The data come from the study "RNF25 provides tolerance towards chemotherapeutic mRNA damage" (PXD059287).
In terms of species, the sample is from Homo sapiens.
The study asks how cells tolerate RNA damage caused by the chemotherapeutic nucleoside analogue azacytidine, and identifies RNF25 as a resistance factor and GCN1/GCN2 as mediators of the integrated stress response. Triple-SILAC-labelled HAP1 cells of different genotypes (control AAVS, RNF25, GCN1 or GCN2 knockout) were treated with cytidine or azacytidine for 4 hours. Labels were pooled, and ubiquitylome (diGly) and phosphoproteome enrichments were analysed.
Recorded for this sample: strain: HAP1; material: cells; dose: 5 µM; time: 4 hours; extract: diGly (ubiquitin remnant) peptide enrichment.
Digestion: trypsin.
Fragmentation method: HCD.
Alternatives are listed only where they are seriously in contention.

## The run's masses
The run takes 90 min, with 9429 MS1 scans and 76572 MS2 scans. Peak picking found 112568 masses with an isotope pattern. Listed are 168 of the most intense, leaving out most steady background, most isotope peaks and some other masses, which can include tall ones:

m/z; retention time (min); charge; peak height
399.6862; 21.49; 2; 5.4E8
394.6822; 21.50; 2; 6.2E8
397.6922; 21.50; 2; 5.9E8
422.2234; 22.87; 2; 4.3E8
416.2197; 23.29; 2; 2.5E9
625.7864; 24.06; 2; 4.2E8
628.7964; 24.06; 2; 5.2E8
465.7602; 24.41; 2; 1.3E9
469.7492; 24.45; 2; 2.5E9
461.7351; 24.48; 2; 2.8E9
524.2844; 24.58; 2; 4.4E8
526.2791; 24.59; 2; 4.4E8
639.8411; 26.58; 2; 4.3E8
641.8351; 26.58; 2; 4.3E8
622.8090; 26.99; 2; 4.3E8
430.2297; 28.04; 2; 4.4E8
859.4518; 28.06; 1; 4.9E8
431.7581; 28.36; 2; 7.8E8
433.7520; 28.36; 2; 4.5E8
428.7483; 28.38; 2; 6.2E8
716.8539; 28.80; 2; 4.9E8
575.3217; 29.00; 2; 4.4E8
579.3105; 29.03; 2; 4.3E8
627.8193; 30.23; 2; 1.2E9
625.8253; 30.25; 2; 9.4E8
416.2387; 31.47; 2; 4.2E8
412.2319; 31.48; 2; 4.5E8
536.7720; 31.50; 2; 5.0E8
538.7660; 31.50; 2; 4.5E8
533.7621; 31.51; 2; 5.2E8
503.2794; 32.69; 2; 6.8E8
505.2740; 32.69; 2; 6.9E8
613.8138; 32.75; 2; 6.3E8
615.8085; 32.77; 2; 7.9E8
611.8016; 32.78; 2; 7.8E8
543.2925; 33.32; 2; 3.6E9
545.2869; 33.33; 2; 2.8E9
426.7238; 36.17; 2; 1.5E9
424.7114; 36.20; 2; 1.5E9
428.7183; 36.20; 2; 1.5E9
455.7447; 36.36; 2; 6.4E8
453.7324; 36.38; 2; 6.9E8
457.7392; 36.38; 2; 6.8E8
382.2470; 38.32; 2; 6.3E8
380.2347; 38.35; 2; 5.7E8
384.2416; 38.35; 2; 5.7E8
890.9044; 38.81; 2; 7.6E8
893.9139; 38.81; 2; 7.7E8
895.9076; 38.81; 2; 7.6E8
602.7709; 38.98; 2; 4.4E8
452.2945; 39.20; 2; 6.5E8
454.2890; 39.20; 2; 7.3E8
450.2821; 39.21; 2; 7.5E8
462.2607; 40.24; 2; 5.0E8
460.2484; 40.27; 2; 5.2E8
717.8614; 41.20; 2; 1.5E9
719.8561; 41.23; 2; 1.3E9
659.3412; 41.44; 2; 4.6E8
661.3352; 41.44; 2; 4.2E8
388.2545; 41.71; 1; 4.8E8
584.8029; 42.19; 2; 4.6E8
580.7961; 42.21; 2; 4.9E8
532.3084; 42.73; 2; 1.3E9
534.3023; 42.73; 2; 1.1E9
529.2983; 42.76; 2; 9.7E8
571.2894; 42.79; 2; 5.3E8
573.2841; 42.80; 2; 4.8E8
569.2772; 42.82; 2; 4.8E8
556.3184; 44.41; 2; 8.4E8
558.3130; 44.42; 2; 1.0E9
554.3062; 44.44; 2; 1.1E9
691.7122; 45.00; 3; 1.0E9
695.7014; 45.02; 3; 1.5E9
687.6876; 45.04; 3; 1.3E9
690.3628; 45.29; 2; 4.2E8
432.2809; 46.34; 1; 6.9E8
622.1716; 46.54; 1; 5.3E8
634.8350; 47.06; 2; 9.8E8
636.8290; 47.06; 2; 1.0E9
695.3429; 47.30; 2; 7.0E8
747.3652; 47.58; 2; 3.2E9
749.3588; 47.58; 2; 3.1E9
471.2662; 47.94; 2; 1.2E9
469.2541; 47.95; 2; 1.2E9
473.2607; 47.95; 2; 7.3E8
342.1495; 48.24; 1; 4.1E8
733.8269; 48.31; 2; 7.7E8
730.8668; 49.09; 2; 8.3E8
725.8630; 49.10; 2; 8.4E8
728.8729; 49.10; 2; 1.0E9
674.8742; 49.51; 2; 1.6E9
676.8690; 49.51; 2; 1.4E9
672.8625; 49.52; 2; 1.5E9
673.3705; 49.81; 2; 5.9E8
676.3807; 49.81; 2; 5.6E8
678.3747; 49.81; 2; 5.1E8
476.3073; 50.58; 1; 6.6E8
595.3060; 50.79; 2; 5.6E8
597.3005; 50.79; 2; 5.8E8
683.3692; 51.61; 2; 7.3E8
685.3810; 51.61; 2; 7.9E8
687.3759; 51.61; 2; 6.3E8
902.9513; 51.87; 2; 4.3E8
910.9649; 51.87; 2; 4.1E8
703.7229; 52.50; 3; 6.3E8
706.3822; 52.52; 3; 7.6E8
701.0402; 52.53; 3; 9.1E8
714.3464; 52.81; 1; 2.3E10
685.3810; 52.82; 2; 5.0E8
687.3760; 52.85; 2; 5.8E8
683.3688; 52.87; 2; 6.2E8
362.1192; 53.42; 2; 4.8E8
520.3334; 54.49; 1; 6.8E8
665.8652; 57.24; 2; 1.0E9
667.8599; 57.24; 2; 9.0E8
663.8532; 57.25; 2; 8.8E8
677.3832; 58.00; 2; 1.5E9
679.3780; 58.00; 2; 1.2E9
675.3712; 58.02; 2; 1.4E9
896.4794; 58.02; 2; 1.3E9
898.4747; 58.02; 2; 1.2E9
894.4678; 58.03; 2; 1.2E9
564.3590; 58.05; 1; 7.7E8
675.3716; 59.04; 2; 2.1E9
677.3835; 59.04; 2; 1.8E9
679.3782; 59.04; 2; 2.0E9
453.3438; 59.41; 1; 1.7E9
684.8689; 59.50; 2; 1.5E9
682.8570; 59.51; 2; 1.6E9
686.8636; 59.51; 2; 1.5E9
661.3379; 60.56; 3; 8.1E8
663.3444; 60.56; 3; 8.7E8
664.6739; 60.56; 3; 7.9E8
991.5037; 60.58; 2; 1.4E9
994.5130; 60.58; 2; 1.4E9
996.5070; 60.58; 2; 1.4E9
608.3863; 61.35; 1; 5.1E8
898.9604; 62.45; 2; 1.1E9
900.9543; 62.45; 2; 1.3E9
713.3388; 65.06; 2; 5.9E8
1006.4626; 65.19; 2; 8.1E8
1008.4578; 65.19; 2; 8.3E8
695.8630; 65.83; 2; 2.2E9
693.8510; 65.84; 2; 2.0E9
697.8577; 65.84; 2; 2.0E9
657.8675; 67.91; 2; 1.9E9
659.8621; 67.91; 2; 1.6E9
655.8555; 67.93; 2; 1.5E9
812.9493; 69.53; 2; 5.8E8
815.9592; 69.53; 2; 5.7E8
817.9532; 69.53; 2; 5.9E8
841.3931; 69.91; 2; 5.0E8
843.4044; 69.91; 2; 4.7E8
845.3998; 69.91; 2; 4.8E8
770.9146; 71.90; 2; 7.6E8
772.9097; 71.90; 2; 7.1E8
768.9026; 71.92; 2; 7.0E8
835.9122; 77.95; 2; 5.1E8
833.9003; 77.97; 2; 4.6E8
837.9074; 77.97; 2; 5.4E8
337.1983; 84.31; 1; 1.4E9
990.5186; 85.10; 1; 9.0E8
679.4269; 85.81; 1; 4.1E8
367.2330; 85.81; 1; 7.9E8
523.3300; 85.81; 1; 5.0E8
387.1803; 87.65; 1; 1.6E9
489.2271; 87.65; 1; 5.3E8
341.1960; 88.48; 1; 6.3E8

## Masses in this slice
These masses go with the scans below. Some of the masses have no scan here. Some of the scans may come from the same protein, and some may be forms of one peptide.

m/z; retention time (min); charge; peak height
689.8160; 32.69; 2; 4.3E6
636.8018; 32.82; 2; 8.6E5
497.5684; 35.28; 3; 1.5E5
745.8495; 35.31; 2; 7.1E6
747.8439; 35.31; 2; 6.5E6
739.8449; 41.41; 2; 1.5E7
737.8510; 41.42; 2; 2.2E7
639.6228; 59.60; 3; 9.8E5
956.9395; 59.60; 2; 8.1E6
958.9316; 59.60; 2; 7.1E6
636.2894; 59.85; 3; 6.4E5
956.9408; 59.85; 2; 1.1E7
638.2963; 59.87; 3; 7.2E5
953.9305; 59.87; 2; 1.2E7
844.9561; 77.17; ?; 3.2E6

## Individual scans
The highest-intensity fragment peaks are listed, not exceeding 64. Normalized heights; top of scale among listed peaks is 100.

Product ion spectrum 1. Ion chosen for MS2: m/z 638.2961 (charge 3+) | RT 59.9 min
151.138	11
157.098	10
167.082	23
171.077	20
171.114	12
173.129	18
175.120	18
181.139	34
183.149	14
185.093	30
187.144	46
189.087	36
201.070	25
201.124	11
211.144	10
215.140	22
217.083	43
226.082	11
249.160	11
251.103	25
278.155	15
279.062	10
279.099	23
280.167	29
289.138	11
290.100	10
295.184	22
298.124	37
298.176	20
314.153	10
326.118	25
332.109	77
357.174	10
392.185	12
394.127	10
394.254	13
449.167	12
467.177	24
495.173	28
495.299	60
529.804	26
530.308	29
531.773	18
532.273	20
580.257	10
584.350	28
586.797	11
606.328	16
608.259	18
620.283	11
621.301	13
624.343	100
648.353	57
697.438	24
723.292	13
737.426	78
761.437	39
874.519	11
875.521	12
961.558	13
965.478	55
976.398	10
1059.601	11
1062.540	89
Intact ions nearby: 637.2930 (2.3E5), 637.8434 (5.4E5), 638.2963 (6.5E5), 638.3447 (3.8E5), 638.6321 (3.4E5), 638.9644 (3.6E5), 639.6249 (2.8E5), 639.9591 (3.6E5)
Candidate sequences: {"TDDYLDQPC[+125.0477]LETVNR[+6.0201]": "90%"}
Labelled peaks: 624.343 y5+ | 1062.540 y8+ | 737.426 y6+ | 332.109 b3+ | 495.299 y4+ | 965.478 y7+ | 217.083 b2+ | 298.124 internal-PC[+125.0477]-CO | 189.087 a2+ | 181.139 y1+ | 495.173 b4+ | 326.118 internal-PC[+125.0477] | 251.103 internal-DY-CO | 467.177 a4+ | 279.099 internal-DY | 295.184 y2+ | 532.273 y8++ M+1 | 608.259 b5+ | 173.129 internal-TV-CO | 531.773 y8++ | 606.328 y5-H2O+ | 278.155 y2-NH3+ | 723.292 b6+ | 394.254 y3+ | 392.185 internal-DYL | 586.797 y9-H2O++ | 201.124 internal-TV | 394.127 internal-DDY

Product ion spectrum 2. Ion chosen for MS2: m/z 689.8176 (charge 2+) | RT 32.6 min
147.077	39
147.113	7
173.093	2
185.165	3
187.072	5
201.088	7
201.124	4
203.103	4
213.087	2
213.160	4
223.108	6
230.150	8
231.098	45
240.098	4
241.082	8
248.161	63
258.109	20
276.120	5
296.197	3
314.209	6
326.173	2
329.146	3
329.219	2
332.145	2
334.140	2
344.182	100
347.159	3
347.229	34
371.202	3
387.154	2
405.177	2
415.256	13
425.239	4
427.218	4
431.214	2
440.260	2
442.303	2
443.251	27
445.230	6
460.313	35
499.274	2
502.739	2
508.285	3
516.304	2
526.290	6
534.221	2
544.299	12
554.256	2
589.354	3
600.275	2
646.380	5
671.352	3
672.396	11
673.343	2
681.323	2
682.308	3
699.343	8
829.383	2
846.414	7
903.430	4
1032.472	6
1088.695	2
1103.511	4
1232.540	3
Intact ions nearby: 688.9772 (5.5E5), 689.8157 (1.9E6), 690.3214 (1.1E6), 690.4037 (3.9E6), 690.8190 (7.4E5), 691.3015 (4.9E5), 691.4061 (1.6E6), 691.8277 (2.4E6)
Candidate sequences: {"K[+114.0429]QNDVFGEAEQ": "99%"}
Labelled peaks: 147.077 y1+ | 258.109 y2-H2O+ | 699.343 b5+ | 846.414 b6+ | 1032.472 b8+ | 276.120 y2+ | 1103.511 b9+ | 903.430 b7+ | 329.146 y3-H2O+ | 1232.540 b10+ | 371.202 b2+ | 671.352 a5+ | 682.308 b5-NH3+ | 347.159 y3+ | 600.275 b4+ | 829.383 b6-NH3+ | 681.323 b5-H2O+

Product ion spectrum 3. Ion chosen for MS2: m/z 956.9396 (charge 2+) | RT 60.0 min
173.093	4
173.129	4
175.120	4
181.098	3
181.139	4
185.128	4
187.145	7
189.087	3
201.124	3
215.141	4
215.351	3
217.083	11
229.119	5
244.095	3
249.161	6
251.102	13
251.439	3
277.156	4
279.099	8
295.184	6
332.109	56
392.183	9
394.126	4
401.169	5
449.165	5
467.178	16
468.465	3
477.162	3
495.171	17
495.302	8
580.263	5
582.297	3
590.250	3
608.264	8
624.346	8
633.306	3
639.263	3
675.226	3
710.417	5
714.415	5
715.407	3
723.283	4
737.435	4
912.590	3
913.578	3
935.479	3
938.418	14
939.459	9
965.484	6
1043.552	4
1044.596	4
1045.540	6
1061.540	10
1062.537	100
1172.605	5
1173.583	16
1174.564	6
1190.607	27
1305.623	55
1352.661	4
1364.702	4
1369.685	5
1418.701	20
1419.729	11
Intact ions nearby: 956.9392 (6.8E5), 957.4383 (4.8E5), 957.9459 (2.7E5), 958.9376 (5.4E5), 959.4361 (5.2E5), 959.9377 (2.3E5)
The same neutral mass as scan 1, at another charge and at about the same time. Recurring here: scan 1's b6+, y1+, y2+, y4+, y5+, y6+, y7+ and y8+.
Candidate sequences: {"TDDYLDQPC[+125.0477]LETVNR[+6.0201]": "90%"}
Labelled peaks: 1062.537 y8+ | 332.109 b3+ | 1305.623 y10+ | 1190.607 y9+ | 1418.701 y11+ | 495.171 b4+ | 467.178 a4+ | 1173.583 y9-NH3+ | 251.102 internal-DY-CO | 217.083 b2+ | 392.183 internal-DYL | 495.302 y4+ | 279.099 internal-DY | 608.264 b5+ | 624.346 y5+ | 965.484 y7+ | 249.161 internal-YL-CO | 295.184 y2+ | 580.263 a5+ | 1172.605 y9-H2O+ | 229.119 internal-LD | 277.156 internal-YL | 737.435 y6+ | 394.126 internal-DDY | 173.129 internal-TV-CO | 723.283 b6+ | 181.139 y1+ | 477.162 b4-H2O+ | 590.250 b5-H2O+ | 201.124 internal-TV | 189.087 a2+ | 244.095 internal-DQ

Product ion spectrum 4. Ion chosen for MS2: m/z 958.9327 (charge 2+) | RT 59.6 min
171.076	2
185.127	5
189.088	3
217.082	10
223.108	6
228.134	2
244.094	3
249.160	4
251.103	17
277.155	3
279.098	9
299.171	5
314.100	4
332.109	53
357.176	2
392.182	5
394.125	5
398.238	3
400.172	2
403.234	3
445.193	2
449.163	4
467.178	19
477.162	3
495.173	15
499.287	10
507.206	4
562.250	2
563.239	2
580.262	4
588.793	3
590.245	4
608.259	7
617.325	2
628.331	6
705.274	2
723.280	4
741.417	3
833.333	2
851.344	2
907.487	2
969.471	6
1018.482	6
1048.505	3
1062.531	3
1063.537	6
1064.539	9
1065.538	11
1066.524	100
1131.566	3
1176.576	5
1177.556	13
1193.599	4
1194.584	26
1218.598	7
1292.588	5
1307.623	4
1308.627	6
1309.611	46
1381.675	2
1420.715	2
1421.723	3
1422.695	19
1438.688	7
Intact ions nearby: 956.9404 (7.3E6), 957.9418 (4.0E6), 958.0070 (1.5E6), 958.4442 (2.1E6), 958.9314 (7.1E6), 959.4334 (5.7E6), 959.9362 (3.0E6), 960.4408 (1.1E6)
Compared with scan 1, this peptide measures about 3.98 Da heavier. Shared peaks include scan 1's b2+, b3+, b4+, b5+ and b6+. Moved by the same mass: scan 1's y1+ to 185.127, y2+ to 299.171, y3+ to 398.238, y4+ to 499.287, y5+ to 628.331.
Candidate sequences: {"TDDYLDQPC[+125.0477]LETVNR[+10.0083]": "90%"}
Labelled peaks: 1066.524 y8+ | 332.109 b3+ | 1309.611 y10+ | 1194.584 y9+ | 467.178 a4+ | 1422.695 y11+ | 251.103 internal-DY-CO | 495.173 b4+ | 1177.556 y9-NH3+ | 217.082 b2+ | 499.287 y4+ | 279.098 internal-DY | 608.259 b5+ | 628.331 y5+ | 969.471 y7+ | 1292.588 y10-NH3+ | 394.125 internal-DDY | 185.127 y1+ | 299.171 y2+ | 1176.576 y9-H2O+ | 392.182 internal-DYL | 580.262 a5+ | 249.160 internal-YL-CO | 723.280 b6+ | 507.206 internal-DDYL | 314.100 b3-H2O+ | 590.245 b5-H2O+ | 277.155 internal-YL | 1048.505 y8-H2O+ | 398.238 y3+ | 477.162 b4-H2O+ | 189.088 a2+ | 741.417 y6+ | 244.094 internal-DQ | 588.793 y9-H2O++ | 833.333 b7-H2O+ | 705.274 b6-H2O+ | 851.344 b7+ | 357.176 internal-LDQ

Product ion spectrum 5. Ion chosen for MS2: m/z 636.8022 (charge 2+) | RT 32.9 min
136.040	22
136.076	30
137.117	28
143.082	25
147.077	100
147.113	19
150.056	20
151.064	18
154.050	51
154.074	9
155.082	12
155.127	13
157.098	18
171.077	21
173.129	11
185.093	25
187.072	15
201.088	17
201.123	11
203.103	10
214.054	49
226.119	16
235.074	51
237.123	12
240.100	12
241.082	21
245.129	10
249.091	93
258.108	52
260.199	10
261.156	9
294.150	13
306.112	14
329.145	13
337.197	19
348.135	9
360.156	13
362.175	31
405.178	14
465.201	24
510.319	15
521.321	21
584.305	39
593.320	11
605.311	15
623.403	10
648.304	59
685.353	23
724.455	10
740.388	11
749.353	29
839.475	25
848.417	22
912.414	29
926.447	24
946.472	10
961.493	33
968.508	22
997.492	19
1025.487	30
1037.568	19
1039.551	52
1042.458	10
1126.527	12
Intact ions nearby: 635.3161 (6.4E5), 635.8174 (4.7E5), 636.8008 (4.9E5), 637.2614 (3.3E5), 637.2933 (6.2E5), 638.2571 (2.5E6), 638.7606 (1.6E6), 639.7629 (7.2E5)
Relative to scan 2, this peptide measures about 106.03 Da lighter. Recurring here: that scan's y1+. Shifted by that mass: that scan's b5+ to 593.320, b6+ to 740.388, b8+ to 926.447, b9+ to 997.492, b10+ to 1126.527.
Candidate sequences: {"K[+8.0142]QNDVFGEAEQ": "99%"}
Labelled peaks: 147.077 y1+ | 258.108 y2-H2O+ | 362.175 b6-NH3++ | 926.447 b8+ | 997.492 b9+ | 329.145 y3-H2O+ | 1126.527 b10+ | 740.388 b6+ | 593.320 b5+

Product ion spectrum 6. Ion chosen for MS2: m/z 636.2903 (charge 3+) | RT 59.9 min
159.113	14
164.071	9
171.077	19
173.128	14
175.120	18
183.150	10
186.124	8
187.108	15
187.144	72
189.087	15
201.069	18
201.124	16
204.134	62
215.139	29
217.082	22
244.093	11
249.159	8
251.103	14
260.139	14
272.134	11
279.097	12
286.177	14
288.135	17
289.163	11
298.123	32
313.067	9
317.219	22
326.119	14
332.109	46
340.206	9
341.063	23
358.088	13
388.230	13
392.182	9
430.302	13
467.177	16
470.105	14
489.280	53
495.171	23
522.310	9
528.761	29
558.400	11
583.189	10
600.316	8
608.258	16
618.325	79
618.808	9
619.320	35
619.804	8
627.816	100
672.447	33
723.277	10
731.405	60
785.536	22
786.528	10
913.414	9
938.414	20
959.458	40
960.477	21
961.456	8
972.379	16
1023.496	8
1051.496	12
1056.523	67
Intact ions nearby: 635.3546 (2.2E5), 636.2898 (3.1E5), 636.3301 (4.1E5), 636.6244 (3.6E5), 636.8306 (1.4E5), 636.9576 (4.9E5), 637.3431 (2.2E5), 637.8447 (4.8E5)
Relative to scan 3, the neutral mass is about 6.02 Da lighter. Shared peaks include that scan's b2+, b3+, b4+, b5+ and b6+. Moved by the same mass: that scan's y1+ to 175.120, y2+ to 289.163, y4+ to 489.280, y5+ to 618.325, y6+ to 731.405.
Candidate sequences: {"TDDYLDQPC[+125.0477]LETVNR": "90%"}
Labelled peaks: 618.325 y5+ | 1056.523 y8+ | 731.405 y6+ | 489.280 y4+ | 332.109 b3+ | 959.458 y7+ | 528.761 y8++ | 495.171 b4+ | 217.082 b2+ | 175.120 y1+ | 467.177 a4+ | 608.258 b5+ | 189.087 a2+ | 388.230 y3+ | 272.134 y2-NH3+ | 289.163 y2+ | 723.277 b6+ | 392.182 internal-DYL | 600.316 y5-H2O+

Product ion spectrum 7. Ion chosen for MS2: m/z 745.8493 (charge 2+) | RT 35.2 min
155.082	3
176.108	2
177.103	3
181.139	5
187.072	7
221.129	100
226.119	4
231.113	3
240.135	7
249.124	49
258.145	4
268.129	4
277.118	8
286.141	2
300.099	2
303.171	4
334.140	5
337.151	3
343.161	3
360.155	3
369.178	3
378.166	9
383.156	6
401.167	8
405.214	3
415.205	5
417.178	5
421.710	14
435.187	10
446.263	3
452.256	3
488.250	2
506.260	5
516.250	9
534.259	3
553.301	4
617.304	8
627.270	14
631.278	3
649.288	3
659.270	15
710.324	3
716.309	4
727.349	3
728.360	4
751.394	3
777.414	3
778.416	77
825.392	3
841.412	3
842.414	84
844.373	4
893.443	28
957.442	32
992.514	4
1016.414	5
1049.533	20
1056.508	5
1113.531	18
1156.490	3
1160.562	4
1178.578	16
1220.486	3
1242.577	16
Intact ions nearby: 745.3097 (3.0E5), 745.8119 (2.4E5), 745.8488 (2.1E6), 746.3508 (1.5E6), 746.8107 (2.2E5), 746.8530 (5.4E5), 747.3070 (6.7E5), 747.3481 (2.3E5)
Candidate sequences: {"TFEGVDPQTTSM[+15.9949]R[+6.0201]": "99%"}
Labelled peaks: 221.129 a2+ | 842.414 y7+ | 778.416 y7-CH4SO+ | 249.124 b2+ | 957.442 y8+ | 893.443 y8-CH4SO+ | 1049.533 y10-CH4SO+ | 1113.531 y10+ | 1178.578 y11-CH4SO+ | 1242.577 y11+ | 421.710 y7++ | 435.187 b4+ | 516.250 y4+ | 378.166 b3+ | 617.304 y5+ | 401.167 internal-EGVD | 277.118 internal-FE | 187.072 internal-EG | 506.260 a5+ | 415.205 y3+ | 181.139 y1+ | 1056.508 y9+ | 334.140 internal-FEG | 417.178 b4-H2O+ | 268.129 internal-EGV-H2O | 553.301 y5-CH4SO+ | 226.119 internal-PQ | 992.514 y9-CH4SO+ | 452.256 y4-CH4SO+ | 231.113 b2-H2O+ | 727.349 y6-H2O+ | 649.288 b6+ | 825.392 y7-NH3+ | 534.259 b5+ | 360.155 b3-H2O+ | 369.178 internal-GVDP | 631.278 b6-H2O+ | 286.141 internal-EGV

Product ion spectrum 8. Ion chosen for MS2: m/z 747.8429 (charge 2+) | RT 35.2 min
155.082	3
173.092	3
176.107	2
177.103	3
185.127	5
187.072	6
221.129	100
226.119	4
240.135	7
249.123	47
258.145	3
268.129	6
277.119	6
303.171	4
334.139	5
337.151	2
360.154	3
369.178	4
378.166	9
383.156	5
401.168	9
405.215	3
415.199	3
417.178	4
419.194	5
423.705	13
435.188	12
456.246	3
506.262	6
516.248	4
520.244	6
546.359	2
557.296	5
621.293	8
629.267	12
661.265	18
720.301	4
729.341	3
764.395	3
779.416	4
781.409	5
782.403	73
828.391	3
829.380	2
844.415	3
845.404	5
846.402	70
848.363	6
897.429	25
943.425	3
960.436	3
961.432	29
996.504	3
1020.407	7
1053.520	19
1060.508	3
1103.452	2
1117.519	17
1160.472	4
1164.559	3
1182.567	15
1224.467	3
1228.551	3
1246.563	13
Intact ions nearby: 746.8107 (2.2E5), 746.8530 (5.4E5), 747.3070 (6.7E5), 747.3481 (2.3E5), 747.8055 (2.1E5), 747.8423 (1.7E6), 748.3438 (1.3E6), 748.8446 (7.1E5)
Relative to scan 7, this peptide measures about 3.99 Da heavier. Recurring here: scan 7's b2+, b3+ and b4+. Shifted by that mass: that scan's y1+ to 185.127, y3+ to 419.194, y4+ to 520.244, y5+ to 621.293, y7+ to 846.402.
Candidate sequences: {"TFEGVDPQTTSM[+15.9949]R[+10.0083]": "99%"}
Labelled peaks: 221.129 a2+ | 782.403 y7-CH4SO+ | 846.402 y7+ | 249.123 b2+ | 961.432 y8+ | 897.429 y8-CH4SO+ | 1053.520 y10-CH4SO+ | 1117.519 y10+ | 1182.567 y11-CH4SO+ | 1246.563 y11+ | 423.705 y7++ | 435.188 b4+ | 401.168 internal-EGVD | 378.166 b3+ | 621.293 y5+ | 277.119 internal-FE | 520.244 y4+ | 187.072 internal-EG | 334.139 internal-FEG | 419.194 y3+ | 185.127 y1+ | 557.296 y5-CH4SO+ | 226.119 internal-PQ | 369.178 internal-GVDP | 417.178 b4-H2O+ | 516.248 b5-H2O+ | 1060.508 y9+ | 943.425 y8-H2O+ | 360.154 b3-H2O+ | 456.246 y4-CH4SO+ | 996.504 y9-CH4SO+ | 1228.551 y11-H2O+ | 828.391 y7-H2O+ | 829.380 y7-NH3+

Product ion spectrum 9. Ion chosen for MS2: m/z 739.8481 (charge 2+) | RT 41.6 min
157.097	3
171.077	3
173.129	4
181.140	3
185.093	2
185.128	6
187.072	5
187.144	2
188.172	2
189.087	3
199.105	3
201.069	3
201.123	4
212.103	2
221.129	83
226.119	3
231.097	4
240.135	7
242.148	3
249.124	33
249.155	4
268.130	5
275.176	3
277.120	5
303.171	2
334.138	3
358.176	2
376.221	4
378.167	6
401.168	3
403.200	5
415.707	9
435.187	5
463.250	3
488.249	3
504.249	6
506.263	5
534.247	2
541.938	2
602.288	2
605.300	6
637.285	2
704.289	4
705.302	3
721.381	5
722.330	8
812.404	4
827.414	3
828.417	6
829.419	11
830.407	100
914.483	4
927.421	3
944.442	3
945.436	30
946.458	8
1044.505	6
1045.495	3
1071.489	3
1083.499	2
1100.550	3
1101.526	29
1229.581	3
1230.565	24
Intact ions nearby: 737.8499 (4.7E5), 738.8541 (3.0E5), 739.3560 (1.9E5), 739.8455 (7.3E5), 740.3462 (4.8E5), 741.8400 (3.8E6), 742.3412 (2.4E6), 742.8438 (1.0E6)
Relative to scan 8, this peptide measures about 15.99 Da lighter. Shared peaks include scan 8's b2+, b3+, b4+ and y1+. Shifted by that mass, divided by the ion's charge: that scan's y3+ to 403.200, y4+ to 504.249, y5+ to 605.300, y7+ to 830.407, y7++ to 415.707.
Candidate sequences: {"TFEGVDPQTTSMR[+10.0083]": "99%"}
Labelled peaks: 830.407 y7+ | 221.129 a2+ | 249.124 b2+ | 945.436 y8+ | 1101.526 y10+ | 1230.565 y11+ | 415.707 y7++ | 185.128 y1+ | 378.167 b3+ | 605.300 y5+ | 1044.505 y9+ | 504.249 y4+ | 187.072 internal-EG | 435.187 b4+ | 277.120 internal-FE | 403.200 y3+ | 812.404 y7-H2O+ | 401.168 internal-EGVD | 226.119 internal-PQ | 334.138 internal-FEG | 189.087 internal-TS | 171.077 internal-TS-H2O | 157.097 internal-GV | 927.421 y8-H2O+ | 358.176 y6-H2O++

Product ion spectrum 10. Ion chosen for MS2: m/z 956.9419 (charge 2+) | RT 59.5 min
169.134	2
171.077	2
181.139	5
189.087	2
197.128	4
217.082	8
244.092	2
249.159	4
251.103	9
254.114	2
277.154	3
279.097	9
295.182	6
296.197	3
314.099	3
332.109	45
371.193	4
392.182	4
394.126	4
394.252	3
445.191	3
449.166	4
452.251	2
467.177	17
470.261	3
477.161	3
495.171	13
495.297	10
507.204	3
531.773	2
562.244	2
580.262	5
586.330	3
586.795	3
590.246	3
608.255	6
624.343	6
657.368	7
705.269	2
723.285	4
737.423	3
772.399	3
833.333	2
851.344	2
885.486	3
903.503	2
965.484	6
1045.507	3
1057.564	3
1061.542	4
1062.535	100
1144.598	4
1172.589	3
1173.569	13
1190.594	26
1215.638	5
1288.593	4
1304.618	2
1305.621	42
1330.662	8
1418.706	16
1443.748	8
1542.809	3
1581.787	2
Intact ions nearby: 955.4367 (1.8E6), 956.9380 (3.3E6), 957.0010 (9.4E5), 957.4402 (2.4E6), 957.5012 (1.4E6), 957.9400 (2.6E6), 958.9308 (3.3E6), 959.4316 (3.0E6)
The same neutral mass as scan 1, at another charge and at about the same time. The peaks in common include scan 1's y2+, y3+, y4+, y5+, y6+, y7+, y8+ and y8++.
Candidate sequences: {"TDDYLDQPC[+125.0477]LETVNR[+6.0201]": "90%"}
Labelled peaks: 1062.535 y8+ | 332.109 b3+ | 1305.621 y10+ | 1190.594 y9+ | 467.177 a4+ | 1418.706 y11+ | 1173.569 y9-NH3+ | 495.171 b4+ | 495.297 y4+ | 251.103 internal-DY-CO | 279.097 internal-DY | 217.082 b2+ | 624.343 y5+ | 608.255 b5+ | 965.484 y7+ | 295.182 y2+ | 181.139 y1+ | 580.262 a5+ | 249.159 internal-YL-CO | 392.182 internal-DYL | 394.126 internal-DDY | 1288.593 y10-NH3+ | 723.285 b6+ | 590.246 b5-H2O+ | 737.423 y6+ | 1045.507 y8-NH3+ | 277.154 internal-YL | 1172.589 y9-H2O+ | 394.252 y3+ | 314.099 b3-H2O+ | 477.161 b4-H2O+ | 586.795 y9-H2O++ | 244.092 internal-DQ | 851.344 b7+ | 705.269 b6-H2O+ | 531.773 y8++ | 189.087 a2+ | 833.333 b7-H2O+

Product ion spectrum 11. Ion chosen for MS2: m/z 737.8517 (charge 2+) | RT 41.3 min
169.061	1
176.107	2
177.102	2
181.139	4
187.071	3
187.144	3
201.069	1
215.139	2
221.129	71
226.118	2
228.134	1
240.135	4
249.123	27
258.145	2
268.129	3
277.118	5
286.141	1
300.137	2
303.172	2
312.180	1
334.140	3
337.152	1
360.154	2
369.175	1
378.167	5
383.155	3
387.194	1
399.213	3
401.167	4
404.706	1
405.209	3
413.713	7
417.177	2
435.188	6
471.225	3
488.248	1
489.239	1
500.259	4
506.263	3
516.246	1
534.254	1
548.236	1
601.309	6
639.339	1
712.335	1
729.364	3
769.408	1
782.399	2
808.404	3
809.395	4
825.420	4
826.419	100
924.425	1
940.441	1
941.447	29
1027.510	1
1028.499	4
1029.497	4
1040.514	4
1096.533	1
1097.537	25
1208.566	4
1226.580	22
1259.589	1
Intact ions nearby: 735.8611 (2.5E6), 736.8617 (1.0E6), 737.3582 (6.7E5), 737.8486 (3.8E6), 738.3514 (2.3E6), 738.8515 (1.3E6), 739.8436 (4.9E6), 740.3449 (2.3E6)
Relative to scan 7, this peptide measures about 16.00 Da lighter. The peaks in common include scan 7's b2+, b3+, b4+, b5+ and y1+. Shifted by that mass, divided by the ion's charge: that scan's y3+ to 399.213, y4+ to 500.259, y5+ to 601.309, y7+ to 826.419, y7++ to 413.713.
Candidate sequences: {"TFEGVDPQTTSMR[+6.0201]": "99%"}
Labelled peaks: 826.419 y7+ | 221.129 a2+ | 941.447 y8+ | 249.123 b2+ | 1097.537 y10+ | 1226.580 y11+ | 413.713 y7++ | 435.188 b4+ | 601.309 y5+ | 277.118 internal-FE | 378.167 b3+ | 1040.514 y9+ | 401.167 internal-EGVD | 181.139 y1+ | 1208.566 y11-H2O+ | 809.395 y7-NH3+ | 500.259 y4+ | 187.071 internal-EG | 729.364 y6+ | 471.225 y8++ | 334.140 internal-FEG | 399.213 y3+ | 506.263 a5+ | 268.129 internal-EGV-H2O | 808.404 y7-H2O+ | 417.177 b4-H2O+ | 226.118 internal-PQ | 360.154 b3-H2O+ | 924.425 y8-NH3+ | 169.061 internal-EG-H2O | 286.141 internal-EGV | 516.246 b5-H2O+ | 312.180 y2+ | 404.706 y7-H2O++ | 369.175 internal-GVDP | 712.335 y6-NH3+ | 534.254 b5+

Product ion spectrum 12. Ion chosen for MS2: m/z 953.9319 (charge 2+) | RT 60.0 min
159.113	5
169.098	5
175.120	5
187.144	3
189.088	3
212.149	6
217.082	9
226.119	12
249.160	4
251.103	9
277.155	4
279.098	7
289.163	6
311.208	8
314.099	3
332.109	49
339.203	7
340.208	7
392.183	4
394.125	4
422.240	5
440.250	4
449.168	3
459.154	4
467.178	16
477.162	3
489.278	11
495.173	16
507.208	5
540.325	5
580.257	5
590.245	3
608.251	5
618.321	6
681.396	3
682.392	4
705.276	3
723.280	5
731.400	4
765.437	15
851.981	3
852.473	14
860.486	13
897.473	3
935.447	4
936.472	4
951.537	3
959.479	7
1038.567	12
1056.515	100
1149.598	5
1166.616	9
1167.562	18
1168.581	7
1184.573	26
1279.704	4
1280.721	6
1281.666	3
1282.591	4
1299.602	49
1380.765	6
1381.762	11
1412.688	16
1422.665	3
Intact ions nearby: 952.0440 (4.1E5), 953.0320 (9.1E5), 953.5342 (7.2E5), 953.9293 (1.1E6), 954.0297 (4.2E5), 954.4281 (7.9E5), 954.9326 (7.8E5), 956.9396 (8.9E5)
The same neutral mass as scan 6, at another charge and at about the same time. Shared peaks include scan 6's b5+, b6+, y1+, y2+, y4+, y5+, y6+ and y8+.
Candidate sequences: {"TDDYLDQPC[+125.0477]LETVNR": "90%"}
Labelled peaks: 1056.515 y8+ | 332.109 b3+ | 1299.602 y10+ | 1184.573 y9+ | 1167.562 y9-NH3+ | 1412.688 y11+ | 467.178 a4+ | 495.173 b4+ | 226.119 internal-QP | 489.278 y4+ | 251.103 internal-DY-CO | 217.082 b2+ | 279.098 internal-DY | 618.321 y5+ | 289.163 y2+ | 723.280 b6+ | 175.120 y1+ | 608.251 b5+ | 507.208 internal-DDYL | 394.125 internal-DDY | 392.183 internal-DYL | 249.160 internal-YL-CO | 1282.591 y10-NH3+ | 277.155 internal-YL | 731.400 y6+ | 314.099 b3-H2O+ | 189.088 a2+ | 477.162 b4-H2O+ | 590.245 b5-H2O+ | 705.276 b6-H2O+

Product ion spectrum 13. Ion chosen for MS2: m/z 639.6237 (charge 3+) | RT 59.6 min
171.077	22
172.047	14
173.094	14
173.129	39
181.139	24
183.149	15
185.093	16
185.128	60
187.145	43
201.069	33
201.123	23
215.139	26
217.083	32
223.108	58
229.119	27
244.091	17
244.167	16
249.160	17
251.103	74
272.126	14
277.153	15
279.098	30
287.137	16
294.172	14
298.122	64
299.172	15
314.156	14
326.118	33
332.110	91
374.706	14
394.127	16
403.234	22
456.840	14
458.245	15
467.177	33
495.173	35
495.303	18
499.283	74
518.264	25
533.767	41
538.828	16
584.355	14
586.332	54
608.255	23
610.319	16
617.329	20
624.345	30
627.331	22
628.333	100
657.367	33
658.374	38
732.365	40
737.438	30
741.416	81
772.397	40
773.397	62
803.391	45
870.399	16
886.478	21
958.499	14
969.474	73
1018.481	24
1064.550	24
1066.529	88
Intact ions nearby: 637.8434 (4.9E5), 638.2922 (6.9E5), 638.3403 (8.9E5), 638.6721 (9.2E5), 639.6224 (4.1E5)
Same neutral mass as scan 4, at another charge and at about the same time. Recurring here: that scan's b5+, y1+, y2+, y4+, y5+, y6+, y7+ and y8+.
Candidate sequences: {"TDDYLDQPC[+125.0477]LETVNR[+10.0083]": "90%"}
Labelled peaks: 628.333 y5+ | 332.110 b3+ | 1066.529 y8+ | 741.416 y6+ | 499.283 y4+ | 969.474 y7+ | 185.128 y1+ | 533.767 y8++ | 495.173 b4+ | 467.177 a4+ | 217.083 b2+ | 608.255 b5+ | 394.127 internal-DDY | 610.319 y5-H2O+ | 299.172 y2+

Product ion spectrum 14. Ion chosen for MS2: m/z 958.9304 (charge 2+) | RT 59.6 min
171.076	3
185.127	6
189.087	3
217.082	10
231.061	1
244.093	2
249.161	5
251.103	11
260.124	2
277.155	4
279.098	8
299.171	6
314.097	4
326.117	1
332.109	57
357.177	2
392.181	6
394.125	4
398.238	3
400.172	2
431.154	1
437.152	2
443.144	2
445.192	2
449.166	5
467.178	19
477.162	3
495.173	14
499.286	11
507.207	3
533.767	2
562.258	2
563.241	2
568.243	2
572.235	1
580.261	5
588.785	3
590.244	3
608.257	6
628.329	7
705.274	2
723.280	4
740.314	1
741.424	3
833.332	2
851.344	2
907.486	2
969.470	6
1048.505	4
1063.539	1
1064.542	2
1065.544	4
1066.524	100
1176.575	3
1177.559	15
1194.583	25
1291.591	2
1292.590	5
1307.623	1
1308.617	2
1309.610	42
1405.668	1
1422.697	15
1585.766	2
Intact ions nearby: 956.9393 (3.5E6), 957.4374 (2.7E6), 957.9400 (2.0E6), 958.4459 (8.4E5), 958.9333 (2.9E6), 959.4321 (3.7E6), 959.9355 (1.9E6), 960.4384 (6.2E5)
Same neutral mass as scan 13, in a different charge state and at about the same time. The peaks in common include that scan's b5+, y1+, y2+, y4+, y5+, y7+, y8+ and y8++.
Candidate sequences: {"TDDYLDQPC[+125.0477]LETVNR[+10.0083]": "90%"}
Labelled peaks: 1066.524 y8+ | 332.109 b3+ | 1309.610 y10+ | 1194.583 y9+ | 467.178 a4+ | 1422.697 y11+ | 1177.559 y9-NH3+ | 495.173 b4+ | 251.103 internal-DY-CO | 499.286 y4+ | 217.082 b2+ | 279.098 internal-DY | 628.329 y5+ | 608.257 b5+ | 392.181 internal-DYL | 185.127 y1+ | 969.470 y7+ | 299.171 y2+ | 249.161 internal-YL-CO | 580.261 a5+ | 1292.590 y10-NH3+ | 394.125 internal-DDY | 723.280 b6+ | 1048.505 y8-H2O+ | 277.155 internal-YL | 314.097 b3-H2O+ | 507.207 internal-DDYL | 590.244 b5-H2O+ | 398.238 y3+ | 189.087 a2+ | 1176.575 y9-H2O+ | 588.785 y9-H2O++ | 477.162 b4-H2O+ | 705.274 b6-H2O+ | 244.093 internal-DQ | 1585.766 y12+ | 568.243 internal-PC[+125.0477]LE | 833.332 b7-H2O+ | 851.344 b7+ | 1291.591 y10-H2O+ | 533.767 y8++ | 357.177 internal-LDQ | 326.117 internal-PC[+125.0477] | 231.061 internal-DD | 1405.668 y11-NH3+ | 572.235 internal-C[+125.0477]LET

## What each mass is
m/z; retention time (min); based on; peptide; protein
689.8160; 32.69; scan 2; K[+114.0429]QNDVFGEAEQ; GDI1
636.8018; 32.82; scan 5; K[+8.0142]QNDVFGEAEQ; GDI1
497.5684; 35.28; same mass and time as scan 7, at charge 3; TFEGVDPQTTSM[+15.9949]R[+6.0201]; GDI1
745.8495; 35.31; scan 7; TFEGVDPQTTSM[+15.9949]R[+6.0201]; GDI1
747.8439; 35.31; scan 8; TFEGVDPQTTSM[+15.9949]R[+10.0083]; GDI1
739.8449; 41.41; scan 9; TFEGVDPQTTSMR[+10.0083]; GDI1
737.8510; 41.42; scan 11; TFEGVDPQTTSMR[+6.0201]; GDI1
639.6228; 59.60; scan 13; TDDYLDQPC[+125.0477]LETVNR[+10.0083]; GDI1
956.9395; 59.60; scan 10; TDDYLDQPC[+125.0477]LETVNR[+6.0201]; GDI1
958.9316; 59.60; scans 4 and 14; TDDYLDQPC[+125.0477]LETVNR[+10.0083]; GDI1
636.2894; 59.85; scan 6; TDDYLDQPC[+125.0477]LETVNR; GDI1
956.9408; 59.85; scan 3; TDDYLDQPC[+125.0477]LETVNR[+6.0201]; GDI1
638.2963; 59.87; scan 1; TDDYLDQPC[+125.0477]LETVNR[+6.0201]; GDI1
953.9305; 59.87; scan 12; TDDYLDQPC[+125.0477]LETVNR; GDI1
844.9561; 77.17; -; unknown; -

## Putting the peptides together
- Scans 1, 2, 3, 4, 5, 6, 7, 8, 9, 10, 11, 12, 13 and 14: 3 peptides of Rab GDP dissociation inhibitor alpha (GDI1, P31150). These scans cover residues 157-169, 194-208 and 437-447 of its 447 residues.